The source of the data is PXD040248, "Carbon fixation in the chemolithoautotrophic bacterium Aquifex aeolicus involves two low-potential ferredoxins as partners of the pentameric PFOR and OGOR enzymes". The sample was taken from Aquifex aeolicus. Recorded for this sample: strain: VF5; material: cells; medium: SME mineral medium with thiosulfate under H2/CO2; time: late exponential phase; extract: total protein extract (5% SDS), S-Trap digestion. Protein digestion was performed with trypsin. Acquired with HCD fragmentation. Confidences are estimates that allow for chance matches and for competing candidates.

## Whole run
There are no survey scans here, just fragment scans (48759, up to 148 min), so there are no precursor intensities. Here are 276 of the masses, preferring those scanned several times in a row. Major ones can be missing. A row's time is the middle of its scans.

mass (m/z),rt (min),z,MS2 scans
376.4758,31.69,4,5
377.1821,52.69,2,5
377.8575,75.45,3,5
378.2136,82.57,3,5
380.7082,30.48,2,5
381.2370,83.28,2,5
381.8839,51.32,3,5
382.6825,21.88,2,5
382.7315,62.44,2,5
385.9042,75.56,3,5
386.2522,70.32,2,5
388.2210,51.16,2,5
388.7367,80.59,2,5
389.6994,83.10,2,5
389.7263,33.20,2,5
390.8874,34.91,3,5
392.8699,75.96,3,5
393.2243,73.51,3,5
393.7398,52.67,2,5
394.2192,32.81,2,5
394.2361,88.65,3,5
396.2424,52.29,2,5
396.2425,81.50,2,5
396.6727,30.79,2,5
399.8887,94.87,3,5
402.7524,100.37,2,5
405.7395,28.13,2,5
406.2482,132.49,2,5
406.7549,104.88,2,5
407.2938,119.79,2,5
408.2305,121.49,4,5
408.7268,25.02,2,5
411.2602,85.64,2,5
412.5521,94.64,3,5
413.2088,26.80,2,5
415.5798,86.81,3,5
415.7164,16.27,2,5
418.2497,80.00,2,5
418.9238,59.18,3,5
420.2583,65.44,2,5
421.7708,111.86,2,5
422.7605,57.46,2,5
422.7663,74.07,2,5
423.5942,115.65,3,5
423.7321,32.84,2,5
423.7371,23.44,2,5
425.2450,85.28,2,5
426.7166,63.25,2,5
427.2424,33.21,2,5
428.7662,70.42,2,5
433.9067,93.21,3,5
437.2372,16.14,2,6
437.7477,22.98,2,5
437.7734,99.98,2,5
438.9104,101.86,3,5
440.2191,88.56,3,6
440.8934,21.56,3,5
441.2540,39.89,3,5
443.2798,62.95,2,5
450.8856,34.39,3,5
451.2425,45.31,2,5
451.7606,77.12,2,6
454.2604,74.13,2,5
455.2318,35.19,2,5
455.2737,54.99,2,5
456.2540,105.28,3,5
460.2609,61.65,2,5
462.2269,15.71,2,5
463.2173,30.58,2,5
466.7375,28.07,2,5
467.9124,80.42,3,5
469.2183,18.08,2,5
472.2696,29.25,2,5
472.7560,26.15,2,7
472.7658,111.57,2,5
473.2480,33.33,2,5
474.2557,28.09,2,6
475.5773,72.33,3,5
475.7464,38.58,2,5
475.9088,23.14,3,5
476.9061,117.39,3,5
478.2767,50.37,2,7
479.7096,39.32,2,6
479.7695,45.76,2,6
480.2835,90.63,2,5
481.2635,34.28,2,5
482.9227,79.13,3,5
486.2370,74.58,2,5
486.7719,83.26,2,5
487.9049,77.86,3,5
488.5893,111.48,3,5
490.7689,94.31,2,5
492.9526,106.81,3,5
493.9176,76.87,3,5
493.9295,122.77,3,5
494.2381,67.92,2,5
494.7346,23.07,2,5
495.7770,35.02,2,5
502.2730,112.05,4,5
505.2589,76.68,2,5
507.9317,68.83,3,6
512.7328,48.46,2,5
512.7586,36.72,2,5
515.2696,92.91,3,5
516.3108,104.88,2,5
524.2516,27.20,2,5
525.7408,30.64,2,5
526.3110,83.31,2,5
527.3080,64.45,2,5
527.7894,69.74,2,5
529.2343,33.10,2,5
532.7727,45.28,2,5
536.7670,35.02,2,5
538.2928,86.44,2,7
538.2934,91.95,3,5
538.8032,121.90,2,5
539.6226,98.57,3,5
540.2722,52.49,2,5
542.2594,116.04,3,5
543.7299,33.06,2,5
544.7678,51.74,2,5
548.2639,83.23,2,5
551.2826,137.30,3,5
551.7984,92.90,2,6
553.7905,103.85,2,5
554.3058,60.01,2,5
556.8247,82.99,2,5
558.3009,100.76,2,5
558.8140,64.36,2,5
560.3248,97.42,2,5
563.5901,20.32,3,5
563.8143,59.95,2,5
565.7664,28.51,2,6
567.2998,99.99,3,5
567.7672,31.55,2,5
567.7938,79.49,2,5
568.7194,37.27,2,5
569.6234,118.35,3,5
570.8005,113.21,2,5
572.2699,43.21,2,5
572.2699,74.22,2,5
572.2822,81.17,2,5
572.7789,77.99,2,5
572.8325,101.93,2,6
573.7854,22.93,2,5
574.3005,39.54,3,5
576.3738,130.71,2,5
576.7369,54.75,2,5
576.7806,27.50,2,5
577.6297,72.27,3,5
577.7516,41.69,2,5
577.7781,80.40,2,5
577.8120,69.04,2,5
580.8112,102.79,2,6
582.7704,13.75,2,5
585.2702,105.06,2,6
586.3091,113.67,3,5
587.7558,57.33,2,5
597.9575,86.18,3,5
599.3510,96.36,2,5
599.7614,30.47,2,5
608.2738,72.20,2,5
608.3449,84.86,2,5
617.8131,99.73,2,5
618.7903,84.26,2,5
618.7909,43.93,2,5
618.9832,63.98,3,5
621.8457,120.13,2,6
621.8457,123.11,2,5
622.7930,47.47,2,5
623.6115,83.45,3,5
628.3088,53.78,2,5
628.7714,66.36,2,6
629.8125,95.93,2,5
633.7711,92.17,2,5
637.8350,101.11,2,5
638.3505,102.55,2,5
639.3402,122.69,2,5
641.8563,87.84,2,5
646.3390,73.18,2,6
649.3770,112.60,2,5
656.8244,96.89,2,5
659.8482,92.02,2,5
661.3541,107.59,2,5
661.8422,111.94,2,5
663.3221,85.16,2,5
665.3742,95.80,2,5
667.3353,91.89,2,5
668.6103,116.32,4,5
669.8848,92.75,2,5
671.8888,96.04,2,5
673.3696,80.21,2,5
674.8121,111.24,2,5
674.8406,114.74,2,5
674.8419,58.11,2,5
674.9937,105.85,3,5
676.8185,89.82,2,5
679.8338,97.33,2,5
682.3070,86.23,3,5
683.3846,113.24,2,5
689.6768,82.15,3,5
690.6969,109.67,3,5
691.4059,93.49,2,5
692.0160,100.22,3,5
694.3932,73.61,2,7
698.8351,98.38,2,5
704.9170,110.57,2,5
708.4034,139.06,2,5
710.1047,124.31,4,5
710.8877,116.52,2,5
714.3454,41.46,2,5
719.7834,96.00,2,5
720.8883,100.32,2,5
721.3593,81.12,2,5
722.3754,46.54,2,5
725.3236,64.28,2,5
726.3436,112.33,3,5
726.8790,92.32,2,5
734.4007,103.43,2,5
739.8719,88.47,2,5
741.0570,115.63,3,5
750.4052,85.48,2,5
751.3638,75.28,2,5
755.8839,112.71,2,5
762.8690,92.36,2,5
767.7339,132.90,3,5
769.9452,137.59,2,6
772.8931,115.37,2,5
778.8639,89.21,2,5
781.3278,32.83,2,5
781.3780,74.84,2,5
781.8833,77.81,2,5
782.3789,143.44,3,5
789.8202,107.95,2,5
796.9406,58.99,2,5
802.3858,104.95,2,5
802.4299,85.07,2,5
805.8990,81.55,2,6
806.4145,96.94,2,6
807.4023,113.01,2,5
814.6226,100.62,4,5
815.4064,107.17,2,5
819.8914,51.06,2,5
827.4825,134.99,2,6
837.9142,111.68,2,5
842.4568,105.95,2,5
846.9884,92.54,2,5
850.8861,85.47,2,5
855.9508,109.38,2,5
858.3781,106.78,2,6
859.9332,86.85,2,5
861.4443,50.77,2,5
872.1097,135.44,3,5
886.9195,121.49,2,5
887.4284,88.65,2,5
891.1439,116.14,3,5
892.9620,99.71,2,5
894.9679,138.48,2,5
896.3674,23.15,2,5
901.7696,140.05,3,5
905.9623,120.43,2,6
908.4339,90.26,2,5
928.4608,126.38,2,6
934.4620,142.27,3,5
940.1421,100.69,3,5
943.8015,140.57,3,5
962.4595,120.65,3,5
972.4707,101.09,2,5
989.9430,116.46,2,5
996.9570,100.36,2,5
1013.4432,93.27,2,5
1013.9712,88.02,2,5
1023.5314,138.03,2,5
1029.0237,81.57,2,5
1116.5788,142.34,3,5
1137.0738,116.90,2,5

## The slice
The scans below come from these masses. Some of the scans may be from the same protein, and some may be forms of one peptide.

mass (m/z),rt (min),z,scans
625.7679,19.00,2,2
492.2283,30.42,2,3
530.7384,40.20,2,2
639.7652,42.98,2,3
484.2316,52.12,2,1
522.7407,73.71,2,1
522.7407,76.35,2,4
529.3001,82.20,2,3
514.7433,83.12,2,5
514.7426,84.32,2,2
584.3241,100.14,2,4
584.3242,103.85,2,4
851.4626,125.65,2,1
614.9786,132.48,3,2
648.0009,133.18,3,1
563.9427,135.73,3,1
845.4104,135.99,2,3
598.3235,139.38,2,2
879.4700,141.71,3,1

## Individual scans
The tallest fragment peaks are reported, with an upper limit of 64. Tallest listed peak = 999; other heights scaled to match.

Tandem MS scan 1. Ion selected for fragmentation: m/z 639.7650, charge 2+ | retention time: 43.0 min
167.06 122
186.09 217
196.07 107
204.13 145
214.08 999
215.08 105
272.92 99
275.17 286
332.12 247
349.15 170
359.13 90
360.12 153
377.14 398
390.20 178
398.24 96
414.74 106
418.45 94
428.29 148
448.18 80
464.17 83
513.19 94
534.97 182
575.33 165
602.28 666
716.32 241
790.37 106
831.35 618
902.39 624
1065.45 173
Annotation:
- 214.08: b2
- 602.28: y6
- 902.39: y9
- 831.35: y8
- 377.14: b3
- 275.17: y3
- 716.32: y7
- 186.09: a2
- 390.20: y4
- 1065.45: y10
- 349.15: a3
- 360.12: b3-NH3
- 204.13: y2
- 196.07: b2-H2O
- 359.13: b3-H2O
- 448.18: b4
Suggested sequence: (+27.99)-GQYADNPDDAGK
Estimated confidence: probable
Runners-up: none close

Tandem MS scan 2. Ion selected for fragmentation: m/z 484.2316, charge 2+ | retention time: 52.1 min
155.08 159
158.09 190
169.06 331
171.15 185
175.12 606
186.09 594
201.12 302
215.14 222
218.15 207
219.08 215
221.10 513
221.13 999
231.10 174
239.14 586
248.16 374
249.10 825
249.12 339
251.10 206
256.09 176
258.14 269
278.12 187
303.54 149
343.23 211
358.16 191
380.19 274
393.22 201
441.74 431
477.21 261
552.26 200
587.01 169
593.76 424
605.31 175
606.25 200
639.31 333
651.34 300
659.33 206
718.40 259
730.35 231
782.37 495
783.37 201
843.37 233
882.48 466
Annotation:
- 186.09: b2
- 782.37: y6
- 169.06: b2-NH3
- 651.34: y5
- 258.14: y2-H2O
- 552.26: y4
- 158.09: a2
Suggested sequence: GQMVEFEK
Estimated confidence: probable
Runners-up: none close

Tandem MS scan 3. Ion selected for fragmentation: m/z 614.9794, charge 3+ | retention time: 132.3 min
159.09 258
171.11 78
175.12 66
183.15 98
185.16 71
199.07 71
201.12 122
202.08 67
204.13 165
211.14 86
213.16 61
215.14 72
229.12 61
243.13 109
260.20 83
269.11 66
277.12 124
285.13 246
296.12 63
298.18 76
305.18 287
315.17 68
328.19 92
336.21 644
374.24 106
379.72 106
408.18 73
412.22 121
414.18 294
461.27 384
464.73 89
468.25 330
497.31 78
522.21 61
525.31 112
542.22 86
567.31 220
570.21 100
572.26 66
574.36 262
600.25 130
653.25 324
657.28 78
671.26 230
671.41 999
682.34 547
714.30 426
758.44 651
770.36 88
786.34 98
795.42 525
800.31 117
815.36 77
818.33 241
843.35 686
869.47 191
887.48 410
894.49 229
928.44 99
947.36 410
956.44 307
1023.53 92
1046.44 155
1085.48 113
Annotation:
- 671.41: y6
- 843.35: b6
- 758.44: y7
- 336.21: y6++
- 887.48: y8
- 461.27: y4
- 956.44: b7
- 414.18: b3
- 574.36: y5
- 159.09: imm. W
- 285.13: b2
- 869.47: y8-H2O
- 600.25: b4
- 201.12: int(LS)
- 412.22: int(PLSN)
- 1085.48: b8
- 525.31: int(PLSNI)
- 243.13: int(LE)
- 379.72: y7++
- 374.24: y3
- 928.44: a7
- 786.34: b5
- 183.15: int(PL-CO)
- 211.14: int(PL)
- 260.20: y2
- 171.11: int(GL)
- 815.36: a6
- 298.18: int(SPL)
- 215.14: int(LE-CO)
- 315.17: int(LSN)
- 202.08: int(SN)
- 572.26: a4
Suggested sequence: FHEWWGLESPLSNIK
Estimated confidence: secure
Runners-up: none close

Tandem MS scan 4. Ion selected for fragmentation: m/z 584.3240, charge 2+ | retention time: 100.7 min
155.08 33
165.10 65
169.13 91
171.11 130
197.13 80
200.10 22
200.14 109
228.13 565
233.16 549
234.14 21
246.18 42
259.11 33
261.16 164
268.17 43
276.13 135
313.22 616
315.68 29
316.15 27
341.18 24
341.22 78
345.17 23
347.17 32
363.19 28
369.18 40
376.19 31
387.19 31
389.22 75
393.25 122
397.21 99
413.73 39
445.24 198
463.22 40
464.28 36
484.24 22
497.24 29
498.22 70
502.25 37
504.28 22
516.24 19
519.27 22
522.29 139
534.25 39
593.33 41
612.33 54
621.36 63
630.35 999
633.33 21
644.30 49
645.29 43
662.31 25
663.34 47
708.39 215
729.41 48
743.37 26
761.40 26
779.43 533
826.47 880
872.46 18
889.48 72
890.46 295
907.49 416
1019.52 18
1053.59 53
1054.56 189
Annotation:
- 233.16: a2
- 779.43: y7
- 907.49: y8
- 890.46: y8-NH3
- 708.39: y6
- 445.24: y8-H2O++
- 1054.56: y9
- 261.16: b2
- 522.29: y4
- 393.25: y3
- 389.22: b3
- 889.48: y8-H2O
- 621.36: y5
- 246.18: y2
- 463.22: int(SVEF)
- 347.17: int(FQA)
- 376.19: int(VEF)
- 387.19: int(ASVE)
- 316.15: int(SVE)
- 519.27: y9-NH3++
- 504.28: y4-H2O
Suggested sequence: IFQASVEFVK
Estimated confidence: secure
Runners-up: none close
Another precursor seems to contribute: IGGIPVPGIESK, charge 2, m/z 583.84; its peaks: b2 171.11, b3 228.13, y2 234.14, b4 341.22, y3 363.19, y6 630.35, y7 729.41, y8 826.47, y11 1053.59

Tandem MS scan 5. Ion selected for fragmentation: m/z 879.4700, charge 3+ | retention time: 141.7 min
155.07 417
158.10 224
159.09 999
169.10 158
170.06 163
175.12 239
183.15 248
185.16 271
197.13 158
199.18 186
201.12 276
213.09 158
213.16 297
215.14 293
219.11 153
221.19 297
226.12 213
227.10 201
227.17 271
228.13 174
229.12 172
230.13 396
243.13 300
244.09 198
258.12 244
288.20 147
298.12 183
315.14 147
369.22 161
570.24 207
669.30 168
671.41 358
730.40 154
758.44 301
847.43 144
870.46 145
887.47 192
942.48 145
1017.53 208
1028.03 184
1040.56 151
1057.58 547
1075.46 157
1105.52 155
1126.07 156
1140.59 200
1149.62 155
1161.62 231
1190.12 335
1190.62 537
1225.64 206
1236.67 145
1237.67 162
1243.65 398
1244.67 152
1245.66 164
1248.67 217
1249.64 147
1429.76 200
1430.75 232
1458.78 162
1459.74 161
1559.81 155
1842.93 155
Compared with scan 3, the neutral mass is about 793.47 Da heavier. Shared peaks include that scan's y6, y7 and y8.
Annotation:
- 159.09: imm. W
- 1057.58: y10
- 1190.62: y21++ M+1
- 1243.65: y11
- 230.13: a2
- 671.41: y6
- 1190.12: y21++
- 758.44: y7
- 258.12: b2
- 1430.75: y12 M+1
- 1161.62: y20++
- 226.12: int(AGP)
- 1225.64: y22++
- 1429.76: y12
- 887.47: y8
- 1028.03: y17++
- 1842.93: y15
- 1040.56: y10-NH3
- 315.14: b3
- 870.46: y8-NH3
Suggested sequence: WAGPAVLVFHEWWGLESPLSNIK
Estimated confidence: probable
Runners-up: none close

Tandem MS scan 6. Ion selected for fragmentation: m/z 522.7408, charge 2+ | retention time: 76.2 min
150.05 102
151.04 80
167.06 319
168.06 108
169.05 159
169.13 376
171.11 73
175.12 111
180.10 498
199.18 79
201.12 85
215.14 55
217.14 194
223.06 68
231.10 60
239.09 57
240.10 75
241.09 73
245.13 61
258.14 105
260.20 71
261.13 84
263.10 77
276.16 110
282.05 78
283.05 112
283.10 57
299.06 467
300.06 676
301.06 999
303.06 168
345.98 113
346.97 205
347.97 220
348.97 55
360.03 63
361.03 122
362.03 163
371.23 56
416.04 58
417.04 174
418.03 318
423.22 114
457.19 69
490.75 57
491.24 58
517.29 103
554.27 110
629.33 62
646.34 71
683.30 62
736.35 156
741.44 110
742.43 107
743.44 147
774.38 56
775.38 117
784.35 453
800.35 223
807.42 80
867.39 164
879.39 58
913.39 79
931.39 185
Annotation:
- 784.35: y6
- 931.39: y7
- 867.39: y7-CH4SO
- 423.22: y3
- 276.16: y2
- 554.27: y4
- 258.14: y2-H2O
- 261.13: b2
- 913.39: y7-H2O
- 457.19: y7-H2O++
- 683.30: y5
Suggested sequence: LM(+15.99)TEMFEK
Estimated confidence: probable
Runners-up: none close

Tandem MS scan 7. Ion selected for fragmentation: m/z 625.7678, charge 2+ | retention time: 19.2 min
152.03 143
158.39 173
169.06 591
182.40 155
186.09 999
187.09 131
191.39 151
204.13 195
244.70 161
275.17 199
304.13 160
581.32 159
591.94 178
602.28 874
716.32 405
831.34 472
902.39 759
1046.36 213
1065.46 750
Compared with scan 1, this peptide measures about 27.99 Da lighter. Recurring here: that scan's y2, y3, y6, y7, y8, y9 and y10. Shifted by that mass: scan 1's b2 to 186.09.
Annotation:
- 186.09: b2
- 602.28: y6
- 902.39: y9
- 1065.46: y10
- 169.06: b2-NH3
- 831.34: y8
- 716.32: y7
- 275.17: y3
- 204.13: y2
Suggested sequence: GQYADNPDDAGK
Estimated confidence: secure
Runners-up: none close

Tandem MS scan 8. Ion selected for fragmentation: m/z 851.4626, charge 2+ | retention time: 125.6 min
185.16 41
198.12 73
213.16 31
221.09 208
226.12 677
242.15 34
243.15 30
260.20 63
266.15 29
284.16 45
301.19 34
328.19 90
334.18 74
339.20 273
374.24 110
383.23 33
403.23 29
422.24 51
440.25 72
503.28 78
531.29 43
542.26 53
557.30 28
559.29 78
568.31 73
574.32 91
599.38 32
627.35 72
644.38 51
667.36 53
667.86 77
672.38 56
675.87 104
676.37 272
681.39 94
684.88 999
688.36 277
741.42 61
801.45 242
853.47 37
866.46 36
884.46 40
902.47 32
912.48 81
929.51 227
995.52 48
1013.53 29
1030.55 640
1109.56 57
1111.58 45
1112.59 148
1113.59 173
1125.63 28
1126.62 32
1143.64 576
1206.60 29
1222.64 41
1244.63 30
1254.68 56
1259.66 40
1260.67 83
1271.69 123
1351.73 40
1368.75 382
Annotation:
- 684.88: y12++
- 226.12: int(PQ)
- 1030.55: y9
- 1143.64: y10
- 1368.75: y12
- 688.36: y6
- 339.20: int(LPQ)
- 676.37: y12-NH3++
- 801.45: y7
- 929.51: y8
- 221.09: b2
- 1271.69: y11
- 374.24: y3
- 675.87: y12-H2O++
- 681.39: int(PQLTQI)
- 574.32: y5
- 912.48: y8-NH3
- 503.28: y4
- 559.29: b5
- 334.18: b3
- 198.12: int(PQ-CO)
- 568.31: int(PQLTQ)
- 627.35: y11-H2O++
- 440.25: int(PQLT)
- 260.20: y2
- 741.42: y13++
- 672.38: b6
- 542.26: b5-NH3
- 644.38: a6
- 1111.58: b10-NH3
- 531.29: a5
- 1351.73: y12-NH3
- 884.46: b8-NH3
- 242.15: int(QL)
- 1126.62: y10-NH3
- 1013.53: y9-NH3
- 557.30: y5-NH3
- 1125.63: y10-H2O
Suggested sequence: YGLPQLTQINAENIK
Estimated confidence: secure
Runners-up: none close

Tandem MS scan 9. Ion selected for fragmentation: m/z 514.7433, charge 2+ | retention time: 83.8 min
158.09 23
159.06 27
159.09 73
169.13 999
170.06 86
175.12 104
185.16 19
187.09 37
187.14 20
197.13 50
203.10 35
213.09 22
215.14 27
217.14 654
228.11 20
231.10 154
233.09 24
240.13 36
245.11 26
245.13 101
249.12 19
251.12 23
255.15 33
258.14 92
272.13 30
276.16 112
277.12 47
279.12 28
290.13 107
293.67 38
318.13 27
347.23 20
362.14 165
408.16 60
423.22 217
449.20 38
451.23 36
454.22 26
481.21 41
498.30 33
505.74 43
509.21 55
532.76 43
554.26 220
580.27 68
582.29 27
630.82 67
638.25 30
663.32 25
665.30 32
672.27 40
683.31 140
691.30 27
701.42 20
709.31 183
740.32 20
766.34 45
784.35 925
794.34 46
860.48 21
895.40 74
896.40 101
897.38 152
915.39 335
Compared with scan 6, this peptide measures about 16.00 Da lighter. Recurring here: scan 6's y2, y3, y4, y5 and y6. Moved by the same mass: scan 6's b2 to 245.13, y7 to 915.39.
Annotation:
- 784.35: y6
- 217.14: a2
- 915.39: y7
- 554.26: y4
- 423.22: y3
- 362.14: int(MTE)
- 231.10: int(TE)
- 897.38: y7-H2O
- 683.31: y5
- 276.16: y2
- 245.13: b2
- 258.14: y2-H2O
- 408.16: int(EMF)
- 509.21: int(TEMF)
- 277.12: int(FE)
- 766.34: y6-H2O
- 505.74: p-H2O++
- 449.20: y7-H2O++
- 203.10: int(TE-CO)
- 665.30: y5-H2O
- 279.12: int(MF)
- 233.09: int(MT)
- 251.12: int(MF-CO)
- 213.09: int(TE-H2O)
- 249.12: int(FE-CO)
Suggested sequence: LMTEMFEK
Estimated confidence: secure
Runners-up: none close

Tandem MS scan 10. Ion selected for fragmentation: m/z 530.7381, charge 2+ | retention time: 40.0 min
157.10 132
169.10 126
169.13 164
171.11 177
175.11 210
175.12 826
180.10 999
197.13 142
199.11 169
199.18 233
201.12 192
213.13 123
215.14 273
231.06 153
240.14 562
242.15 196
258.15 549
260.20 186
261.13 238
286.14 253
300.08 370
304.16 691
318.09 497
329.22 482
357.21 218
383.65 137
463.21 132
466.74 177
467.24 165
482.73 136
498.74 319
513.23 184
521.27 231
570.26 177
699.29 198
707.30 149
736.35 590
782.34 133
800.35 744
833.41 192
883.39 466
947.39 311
Against scan 6, the neutral mass is about 15.99 Da heavier. Shared peaks include that scan's b2. Shifted by that mass: scan 6's y4 to 570.26, y5 to 699.29, y6 to 800.35, y7 to 947.39.
Annotation:
- 800.35: y6
- 736.35: y6-CH4SO
- 258.15: y2-H2O
- 883.39: y7-CH4SO
- 498.74: p-CH4SO++
- 947.39: y7
- 261.13: b2
- 699.29: y5
- 570.26: y4
- 197.13: b2-CH4SO
- 782.34: y6-H2O
Suggested sequence: LM(+15.99)TEM(+15.99)FEK
Estimated confidence: secure
Runners-up: none close

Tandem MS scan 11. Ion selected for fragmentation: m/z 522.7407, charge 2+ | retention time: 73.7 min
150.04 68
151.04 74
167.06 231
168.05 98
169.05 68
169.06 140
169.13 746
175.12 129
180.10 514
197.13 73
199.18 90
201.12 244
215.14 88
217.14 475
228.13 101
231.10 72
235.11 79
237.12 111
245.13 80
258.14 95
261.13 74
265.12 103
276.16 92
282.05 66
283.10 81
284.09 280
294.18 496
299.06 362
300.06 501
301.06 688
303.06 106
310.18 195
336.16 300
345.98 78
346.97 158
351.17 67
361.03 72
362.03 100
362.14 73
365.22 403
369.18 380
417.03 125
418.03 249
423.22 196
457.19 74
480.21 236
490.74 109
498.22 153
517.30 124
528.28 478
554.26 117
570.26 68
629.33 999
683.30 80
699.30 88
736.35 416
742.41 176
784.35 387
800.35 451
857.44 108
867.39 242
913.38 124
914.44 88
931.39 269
Same precursor as scan 6, but 2 min earlier. A modification may sit on another residue here, which would move the fragments between the two sites. Recurring here: scan 6's y2, y3 and y7.
Annotation:
- 217.14: a2
- 800.35: y6
- 736.35: y6-CH4SO
- 931.39: y7
- 867.39: y7-CH4SO
- 423.22: y3
- 913.38: y7-H2O
- 490.74: p-CH4SO++
- 258.14: y2-H2O
- 276.16: y2
- 699.30: y5
- 245.13: b2
- 457.19: y7-H2O++
- 570.26: y4
Suggested sequence: LMTEM(+15.99)FEK
Estimated confidence: favoured
Runners-up: LM(+15.99)TEMFEK, outside chance
Another precursor seems to contribute: EGDITYAFK, charge 2, m/z 522.26; its peaks: y2 294.18, y3 365.22, y4 528.28, y5 629.33, y6 742.41, y7 857.44

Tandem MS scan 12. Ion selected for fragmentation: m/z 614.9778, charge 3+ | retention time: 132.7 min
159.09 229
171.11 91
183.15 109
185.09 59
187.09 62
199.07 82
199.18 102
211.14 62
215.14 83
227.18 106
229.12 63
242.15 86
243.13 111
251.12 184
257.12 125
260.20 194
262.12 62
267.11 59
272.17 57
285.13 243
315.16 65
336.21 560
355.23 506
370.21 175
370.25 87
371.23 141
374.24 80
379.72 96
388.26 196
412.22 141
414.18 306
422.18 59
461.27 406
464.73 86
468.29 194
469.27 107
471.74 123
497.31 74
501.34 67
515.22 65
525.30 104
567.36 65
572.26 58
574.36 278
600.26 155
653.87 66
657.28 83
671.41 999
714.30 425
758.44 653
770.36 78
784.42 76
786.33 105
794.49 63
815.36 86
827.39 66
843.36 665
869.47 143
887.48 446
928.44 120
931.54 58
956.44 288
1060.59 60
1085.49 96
The same precursor as scan 3 and at about the same time. Shared peaks include that scan's y3, y4, y5, y6, y6++, y7, y7++ and y8.
Annotation:
- 671.41: y6
- 843.36: b6
- 758.44: y7
- 336.21: y6++
- 887.48: y8
- 461.27: y4
- 414.18: b3
- 956.44: b7
- 574.36: y5
- 285.13: b2
- 159.09: imm. W
- 260.20: y2
- 600.26: b4
- 869.47: y8-H2O
- 412.22: int(PLSN)
- 928.44: a7
- 243.13: int(LE)
- 183.15: int(PL-CO)
- 786.33: b5
- 525.30: int(PLSNI)
- 379.72: y7++
- 1085.49: b8
- 171.11: int(GL)
- 815.36: a6
- 215.14: int(LE-CO)
- 374.24: y3
- 315.16: int(LSN)
- 211.14: int(PL)
- 422.18: b6++
- 185.09: int(SP)
- 267.11: int(HE)
- 572.26: a4
Suggested sequence: FHEWWGLESPLSNIK
Estimated confidence: secure
Runners-up: none close

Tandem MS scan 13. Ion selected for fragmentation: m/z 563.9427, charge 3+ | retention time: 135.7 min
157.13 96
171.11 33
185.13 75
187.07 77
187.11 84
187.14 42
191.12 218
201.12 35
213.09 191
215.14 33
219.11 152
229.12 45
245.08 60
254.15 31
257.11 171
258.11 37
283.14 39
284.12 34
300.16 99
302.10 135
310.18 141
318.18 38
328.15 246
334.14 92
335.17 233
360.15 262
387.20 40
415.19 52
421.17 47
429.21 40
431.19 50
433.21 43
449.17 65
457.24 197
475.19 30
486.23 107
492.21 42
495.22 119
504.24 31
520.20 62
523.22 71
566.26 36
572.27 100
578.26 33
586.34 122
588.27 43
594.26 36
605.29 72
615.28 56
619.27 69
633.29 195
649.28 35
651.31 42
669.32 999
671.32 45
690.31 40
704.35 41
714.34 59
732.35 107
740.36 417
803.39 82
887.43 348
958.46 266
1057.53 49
Annotation:
- 669.32: y5
- 740.36: y6
- 887.43: y7
- 958.46: y8
- 360.15: int(PDF)
- 335.17: y5++
- 191.12: int(AF-CO)
- 457.24: y3
- 633.29: b6
- 213.09: int(PD)
- 219.11: int(AF)
- 310.18: y2
- 302.10: int(DEG)
- 732.35: b7
- 572.27: y4
- 300.16: b3
- 157.13: a2
- 334.14: int(EGF)
- 803.39: b8
- 187.07: int(AD)
- 185.13: b2
- 605.29: a6
- 523.22: int(PDFY)
- 449.17: int(DEGF)
- 245.08: int(DE)
- 615.28: b6-H2O
- 431.19: int(FAPD)
- 1057.53: y9
- 433.21: int(EGFV)
- 651.31: y5-H2O
- 387.20: int(AFAP)
- 318.18: int(FVA)
- 284.12: int(APD)
- 171.11: int(VA)
Suggested sequence: LADEGFVAFAPDFYK
Estimated confidence: secure
Runners-up: none close

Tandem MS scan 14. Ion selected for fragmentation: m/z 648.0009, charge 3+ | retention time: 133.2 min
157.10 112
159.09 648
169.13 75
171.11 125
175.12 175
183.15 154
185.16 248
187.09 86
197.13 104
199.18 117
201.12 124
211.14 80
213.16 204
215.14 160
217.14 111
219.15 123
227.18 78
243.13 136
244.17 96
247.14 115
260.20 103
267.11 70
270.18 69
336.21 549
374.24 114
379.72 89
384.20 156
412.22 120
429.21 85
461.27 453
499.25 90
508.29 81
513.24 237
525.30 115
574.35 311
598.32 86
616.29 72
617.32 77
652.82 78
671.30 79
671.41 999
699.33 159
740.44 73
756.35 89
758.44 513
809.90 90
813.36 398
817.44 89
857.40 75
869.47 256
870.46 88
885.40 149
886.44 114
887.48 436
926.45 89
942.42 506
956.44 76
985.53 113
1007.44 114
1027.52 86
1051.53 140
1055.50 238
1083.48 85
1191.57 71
Relative to scan 3, the neutral mass is about 99.06 Da heavier. Recurring here: that scan's y3, y4, y5, y6, y6++, y7, y7++ and y8. Shifted by that mass: that scan's b2 to 384.20 (b3 here), b3 to 513.24 (b4 here), b4 to 699.33 (b5 here), b5 to 885.40 (b6 here), b6 to 942.42 (b7 here).
Annotation:
- 671.41: y6
- 159.09: imm. W
- 336.21: y6++
- 758.44: y7
- 942.42: b7
- 461.27: y4
- 887.48: y8
- 574.35: y5
- 869.47: y8-H2O
- 1055.50: b8
- 513.24: b4
- 215.14: int(LE-CO)
- 699.33: b5
- 384.20: b3
- 183.15: int(PL-CO)
- 885.40: b6
- 243.13: int(LE)
- 171.11: int(GL)
- 201.12: int(LS)
- 219.15: a2
- 412.22: int(PLSN)
- 247.14: b2
- 525.30: int(PLSNI)
- 374.24: y3
- 260.20: y2
- 379.72: y7++
- 870.46: y8-NH3
- 211.14: int(PL)
- 740.44: y7-H2O
- 267.11: int(HE)
Suggested sequence: VFHEWWGLESPLSNIK
Estimated confidence: secure
Runners-up: none close

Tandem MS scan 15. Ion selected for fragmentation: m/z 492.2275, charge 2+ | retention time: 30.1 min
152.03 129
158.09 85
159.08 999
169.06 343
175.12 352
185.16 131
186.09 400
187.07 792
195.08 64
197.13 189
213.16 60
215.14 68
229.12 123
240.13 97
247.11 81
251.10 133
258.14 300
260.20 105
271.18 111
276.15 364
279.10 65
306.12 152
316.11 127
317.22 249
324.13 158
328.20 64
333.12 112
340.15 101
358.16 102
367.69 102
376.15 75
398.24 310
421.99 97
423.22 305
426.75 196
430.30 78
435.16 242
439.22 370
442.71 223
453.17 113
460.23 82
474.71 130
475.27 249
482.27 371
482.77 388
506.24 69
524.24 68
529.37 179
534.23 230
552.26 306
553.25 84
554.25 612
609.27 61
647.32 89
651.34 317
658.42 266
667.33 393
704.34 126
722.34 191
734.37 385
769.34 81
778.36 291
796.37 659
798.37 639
Compared with scan 2, this peptide measures about 15.99 Da heavier. Shared peaks include that scan's b2, y4 and y5. Moved by the same mass: scan 2's y6 to 798.37.
Annotation:
- 798.37: y6
- 186.09: b2
- 734.37: y6-CH4SO
- 276.15: y2
- 169.06: b2-NH3
- 651.34: y5
- 552.26: y4
- 423.22: y3
- 258.14: y2-H2O
- 333.12: b3
- 158.09: a2
- 460.23: p-CH4SO++
Suggested sequence: GQM(+15.99)VEFEK
Estimated confidence: secure
Runners-up: none close
Another precursor seems to contribute: EGHEVIGIK, charge 2, m/z 491.27; its peaks: b2 187.07, y2 260.20, y3 317.22, b3 324.13, b4 453.17, y5 529.37, y6 658.42, b7 722.34

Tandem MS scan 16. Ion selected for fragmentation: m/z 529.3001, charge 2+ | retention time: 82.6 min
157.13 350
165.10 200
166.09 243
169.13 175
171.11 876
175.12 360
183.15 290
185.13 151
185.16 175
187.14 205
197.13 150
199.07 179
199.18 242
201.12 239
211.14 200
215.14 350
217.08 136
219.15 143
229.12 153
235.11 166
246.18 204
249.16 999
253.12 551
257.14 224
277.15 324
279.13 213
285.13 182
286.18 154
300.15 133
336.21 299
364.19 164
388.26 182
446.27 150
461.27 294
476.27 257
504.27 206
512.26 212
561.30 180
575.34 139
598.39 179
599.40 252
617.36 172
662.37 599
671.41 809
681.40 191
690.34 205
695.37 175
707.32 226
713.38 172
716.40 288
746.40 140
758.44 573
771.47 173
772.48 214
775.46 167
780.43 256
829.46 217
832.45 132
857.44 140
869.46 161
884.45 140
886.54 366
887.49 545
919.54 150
Against scan 12, the neutral mass is about 785.33 Da lighter. The peaks in common include scan 12's y4, y6, y6++, y7 and y8. Moved by the same mass: scan 12's b7 to 171.11 (b2 here), b8 to 300.15 (b3 here).
Annotation:
- 171.11: b2
- 671.41: y6
- 758.44: y7
- 887.49: y8
- 336.21: y6++
- 461.27: y4
- 869.46: y8-H2O
- 300.15: b3
Suggested sequence: GLESPLSNIK
Estimated confidence: uncertain
Runners-up: none close

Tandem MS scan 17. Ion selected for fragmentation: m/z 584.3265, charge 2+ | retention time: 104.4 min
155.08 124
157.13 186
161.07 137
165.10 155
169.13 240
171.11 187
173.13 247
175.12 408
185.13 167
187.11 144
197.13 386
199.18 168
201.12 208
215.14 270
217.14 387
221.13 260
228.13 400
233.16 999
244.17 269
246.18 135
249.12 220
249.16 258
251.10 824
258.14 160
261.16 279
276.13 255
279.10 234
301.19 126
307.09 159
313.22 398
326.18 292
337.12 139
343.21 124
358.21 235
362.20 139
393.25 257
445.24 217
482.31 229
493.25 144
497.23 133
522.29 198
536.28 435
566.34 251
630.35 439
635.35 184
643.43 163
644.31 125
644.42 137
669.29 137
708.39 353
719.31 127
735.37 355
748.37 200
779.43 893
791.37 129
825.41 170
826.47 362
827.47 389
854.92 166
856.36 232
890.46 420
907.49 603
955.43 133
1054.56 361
Same precursor as scan 4, but 4 min later. Shared peaks include that scan's b2, y2, y3, y4, y6, y7, y8 and y9.
Annotation:
- 233.16: a2
- 779.43: y7
- 907.49: y8
- 890.46: y8-NH3
- 1054.56: y9
- 708.39: y6
- 261.16: b2
- 393.25: y3
- 445.24: y8-H2O++
- 522.29: y4
- 258.14: int(ASV)
- 246.18: y2
Suggested sequence: IFQASVEFVK
Estimated confidence: secure
Runners-up: none close

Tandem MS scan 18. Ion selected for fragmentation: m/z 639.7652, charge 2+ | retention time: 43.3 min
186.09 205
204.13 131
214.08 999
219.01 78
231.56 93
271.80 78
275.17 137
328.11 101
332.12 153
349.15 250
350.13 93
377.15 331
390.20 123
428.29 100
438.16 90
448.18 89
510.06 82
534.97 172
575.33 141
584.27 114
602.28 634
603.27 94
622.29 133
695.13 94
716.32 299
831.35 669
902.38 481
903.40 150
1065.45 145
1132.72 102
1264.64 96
Same precursor as scan 1 and at about the same time. Recurring here: scan 1's y2, y3, y4, y6, y7, y8, y9 and y10.
Annotation:
- 214.08: b2
- 831.35: y8
- 602.28: y6
- 902.38: y9
- 377.15: b3
- 716.32: y7
- 349.15: a3
- 186.09: a2
- 1065.45: y10
- 275.17: y3
- 204.13: y2
- 390.20: y4
- 584.27: y6-H2O
- 328.11: int(PDD)
- 350.13: int(YAD)
- 448.18: b4
Suggested sequence: (+27.99)-GQYADNPDDAGK
Estimated confidence: probable
Runners-up: none close

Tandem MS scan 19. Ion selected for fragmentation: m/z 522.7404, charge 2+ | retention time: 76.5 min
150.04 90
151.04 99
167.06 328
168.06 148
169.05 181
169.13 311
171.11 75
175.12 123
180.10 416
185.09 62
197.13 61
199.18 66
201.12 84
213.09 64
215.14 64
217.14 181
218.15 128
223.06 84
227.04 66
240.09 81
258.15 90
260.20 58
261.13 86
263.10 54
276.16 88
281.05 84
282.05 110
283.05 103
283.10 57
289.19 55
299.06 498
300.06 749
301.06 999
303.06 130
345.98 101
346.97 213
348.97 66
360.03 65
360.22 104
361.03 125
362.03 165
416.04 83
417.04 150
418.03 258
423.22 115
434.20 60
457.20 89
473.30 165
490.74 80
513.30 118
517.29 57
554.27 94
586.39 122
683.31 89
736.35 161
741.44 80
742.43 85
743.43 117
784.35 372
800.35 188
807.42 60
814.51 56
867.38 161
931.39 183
The same precursor as scan 6 and at about the same time. Recurring here: that scan's b2, y2, y3, y4, y5, y6 and y7.
Annotation:
- 784.35: y6
- 931.39: y7
- 423.22: y3
- 554.27: y4
- 258.15: y2-H2O
- 457.20: y7-H2O++
- 683.31: y5
- 276.16: y2
- 261.13: b2
- 490.74: p-CH4SO++
- 197.13: b2-CH4SO
Suggested sequence: LM(+15.99)TEMFEK
Estimated confidence: probable
Runners-up: none close
Another precursor seems to contribute: QTDLLLAAAK, charge 2, m/z 522.31; its peaks: y2 218.15, y3 289.19, y4 360.22, y6 586.39, y8 814.51

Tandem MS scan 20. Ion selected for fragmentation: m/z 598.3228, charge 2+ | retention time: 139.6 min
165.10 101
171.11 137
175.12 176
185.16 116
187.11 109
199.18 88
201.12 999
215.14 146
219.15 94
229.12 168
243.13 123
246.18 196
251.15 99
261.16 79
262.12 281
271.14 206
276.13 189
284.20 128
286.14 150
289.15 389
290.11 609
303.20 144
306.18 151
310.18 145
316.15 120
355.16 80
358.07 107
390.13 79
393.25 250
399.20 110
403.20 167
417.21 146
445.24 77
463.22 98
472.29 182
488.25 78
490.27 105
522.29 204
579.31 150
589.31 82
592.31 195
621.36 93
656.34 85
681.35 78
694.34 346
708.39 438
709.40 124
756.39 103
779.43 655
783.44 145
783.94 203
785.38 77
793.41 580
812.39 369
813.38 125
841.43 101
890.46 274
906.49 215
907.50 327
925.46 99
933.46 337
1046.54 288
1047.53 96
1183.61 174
Against scan 17, this peptide measures about 27.99 Da heavier. The peaks in common include that scan's y2, y3, y4, y6, y7 and y8. Shifted by that mass: that scan's b2 to 289.15.
Annotation:
- 779.43: y7
- 708.39: y6
- 289.15: b2
- 907.50: y8
- 890.46: y8-NH3
- 393.25: y3
- 271.14: b2-H2O
- 522.29: y4
- 246.18: y2
- 417.21: b3
- 316.15: int(SVE)
- 399.20: b3-H2O
- 463.22: int(SVEF)
- 621.36: y5
- 656.34: b6-H2O
- 261.16: a2
- 488.25: b4
- 785.38: b7-H2O
- 445.24: y8-H2O++
Suggested sequence: (+27.99)-IFQASVEFVK
Estimated confidence: favoured
Runners-up: none close

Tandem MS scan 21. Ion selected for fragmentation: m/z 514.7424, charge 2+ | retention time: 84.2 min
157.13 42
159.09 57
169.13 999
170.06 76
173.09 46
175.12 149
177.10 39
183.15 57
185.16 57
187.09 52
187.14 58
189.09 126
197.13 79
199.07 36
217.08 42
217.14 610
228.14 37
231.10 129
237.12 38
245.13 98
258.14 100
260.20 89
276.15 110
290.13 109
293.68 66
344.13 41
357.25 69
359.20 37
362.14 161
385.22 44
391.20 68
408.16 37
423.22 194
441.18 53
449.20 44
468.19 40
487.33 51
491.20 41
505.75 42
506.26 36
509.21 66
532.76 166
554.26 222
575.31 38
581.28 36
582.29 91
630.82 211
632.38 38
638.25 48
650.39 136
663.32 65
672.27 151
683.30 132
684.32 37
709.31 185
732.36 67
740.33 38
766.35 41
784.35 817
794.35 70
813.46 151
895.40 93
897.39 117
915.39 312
Same precursor as scan 9 and at about the same time. The peaks in common include scan 9's b2, y2, y3, y4, y5, y6 and y7.
Annotation:
- 784.35: y6
- 217.14: a2
- 915.39: y7
- 554.26: y4
- 423.22: y3
- 362.14: int(MTE)
- 683.30: y5
- 897.39: y7-H2O
- 276.15: y2
- 258.14: y2-H2O
- 245.13: b2
- 509.21: int(TEMF)
- 449.20: y7-H2O++
- 766.35: y6-H2O
- 408.16: int(EMF)
Suggested sequence: LMTEMFEK
Estimated confidence: secure
Runners-up: none close

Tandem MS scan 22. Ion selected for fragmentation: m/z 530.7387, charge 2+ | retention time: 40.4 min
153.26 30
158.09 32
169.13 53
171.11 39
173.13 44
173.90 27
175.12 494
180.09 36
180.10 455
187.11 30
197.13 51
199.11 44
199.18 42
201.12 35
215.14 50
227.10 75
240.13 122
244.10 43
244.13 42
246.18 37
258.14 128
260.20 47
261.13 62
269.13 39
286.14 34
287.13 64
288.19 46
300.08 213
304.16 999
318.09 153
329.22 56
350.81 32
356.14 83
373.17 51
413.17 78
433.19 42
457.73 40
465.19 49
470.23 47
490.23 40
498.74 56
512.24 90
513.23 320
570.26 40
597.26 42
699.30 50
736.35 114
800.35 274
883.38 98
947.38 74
Same precursor as scan 10 and at about the same time. The peaks in common include scan 10's b2, y4, y5, y6 and y7.
Annotation:
- 800.35: y6
- 258.14: y2-H2O
- 736.35: y6-CH4SO
- 883.38: y7-CH4SO
- 947.38: y7
- 261.13: b2
- 498.74: p-CH4SO++
- 197.13: b2-CH4SO
- 699.30: y5
- 465.19: y7-H2O++
- 570.26: y4
Suggested sequence: LM(+15.99)TEM(+15.99)FEK
Estimated confidence: probable
Runners-up: none close

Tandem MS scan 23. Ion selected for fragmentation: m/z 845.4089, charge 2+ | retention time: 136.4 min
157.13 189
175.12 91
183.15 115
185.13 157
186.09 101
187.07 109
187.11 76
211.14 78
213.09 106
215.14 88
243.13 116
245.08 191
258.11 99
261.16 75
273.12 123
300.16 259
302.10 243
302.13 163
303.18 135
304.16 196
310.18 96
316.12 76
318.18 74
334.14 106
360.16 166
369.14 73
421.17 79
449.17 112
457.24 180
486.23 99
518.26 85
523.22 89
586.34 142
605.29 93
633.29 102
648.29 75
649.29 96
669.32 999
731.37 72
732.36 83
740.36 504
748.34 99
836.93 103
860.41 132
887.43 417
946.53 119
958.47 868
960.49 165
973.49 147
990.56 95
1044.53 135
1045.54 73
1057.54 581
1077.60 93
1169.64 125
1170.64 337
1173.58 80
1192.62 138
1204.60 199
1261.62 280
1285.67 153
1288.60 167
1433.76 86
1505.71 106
The same neutral mass as scan 13, in a different charge state. Shared peaks include that scan's b7, y2, y3, y5, y6, y7, y8 and y9.
Annotation:
- 669.32: y5
- 958.47: y8
- 1057.54: y9
- 740.36: y6
- 887.43: y7
- 1261.62: y11
- 300.16: b3
- 302.10: int(DEG)
- 1204.60: y10
- 245.08: int(DE)
- 157.13: a2
- 457.24: y3
- 360.16: int(PDF)
- 185.13: b2
- 449.17: int(DEGF)
- 187.07: int(AD)
- 213.09: int(PD)
- 334.14: int(EGF)
- 1505.71: y13
- 633.29: b6
- 310.18: y2
- 605.29: a6
- 523.22: int(PDFY)
- 732.36: b7
- 316.12: int(ADE)
- 318.18: int(FVA)
Suggested sequence: LADEGFVAFAPDFYK
Estimated confidence: secure
Runners-up: none close
Another precursor seems to contribute: VGFVDPILVVEGEEGK, charge 2, m/z 843.95; its peaks: b3 304.16, b5 518.26, y6 648.29, y11 1169.64

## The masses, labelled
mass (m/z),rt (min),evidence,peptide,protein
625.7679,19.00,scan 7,GQYADNPDDAGK,aq_1997
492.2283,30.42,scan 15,GQM(+15.99)VEFEK,aq_1997
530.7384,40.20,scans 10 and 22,LM(+15.99)TEM(+15.99)FEK,aq_1997
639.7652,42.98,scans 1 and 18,(+27.99)-GQYADNPDDAGK,aq_1997
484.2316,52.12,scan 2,GQMVEFEK,aq_1997
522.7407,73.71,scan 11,LMTEM(+15.99)FEK (site uncertain),aq_1997
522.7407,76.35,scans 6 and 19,LM(+15.99)TEMFEK,aq_1997
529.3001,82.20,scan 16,GLESPLSNIK (uncertain),"aq_1997, if the peptide is right"
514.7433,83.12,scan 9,LMTEMFEK,aq_1997
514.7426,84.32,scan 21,LMTEMFEK,aq_1997
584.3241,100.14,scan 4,IFQASVEFVK,aq_1997
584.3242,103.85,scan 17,IFQASVEFVK,aq_1997
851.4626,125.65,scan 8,YGLPQLTQINAENIK,aq_1997
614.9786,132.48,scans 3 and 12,FHEWWGLESPLSNIK,aq_1997
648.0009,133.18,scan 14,VFHEWWGLESPLSNIK,aq_1997
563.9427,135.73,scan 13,LADEGFVAFAPDFYK,aq_1997
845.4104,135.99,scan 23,LADEGFVAFAPDFYK,aq_1997
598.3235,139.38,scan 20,(+27.99)-IFQASVEFVK (uncertain),"aq_1997, if the peptide is right"
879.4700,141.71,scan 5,WAGPAVLVFHEWWGLESPLSNIK,aq_1997

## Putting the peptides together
- Scans 1, 2, 3, 4, 5, 6, 7, 8, 9, 10, 11, 12, 13, 14, 15, 17, 18, 19, 21, 22 and 23: 9 peptides of Putative carboxymethylenebutenolidase (aq_1997, O67802). These scans cover residues 2-9, 23-45, 51-85, 93-102 and 142-156 of its 231 residues. Scans 16 and 20 may belong here too.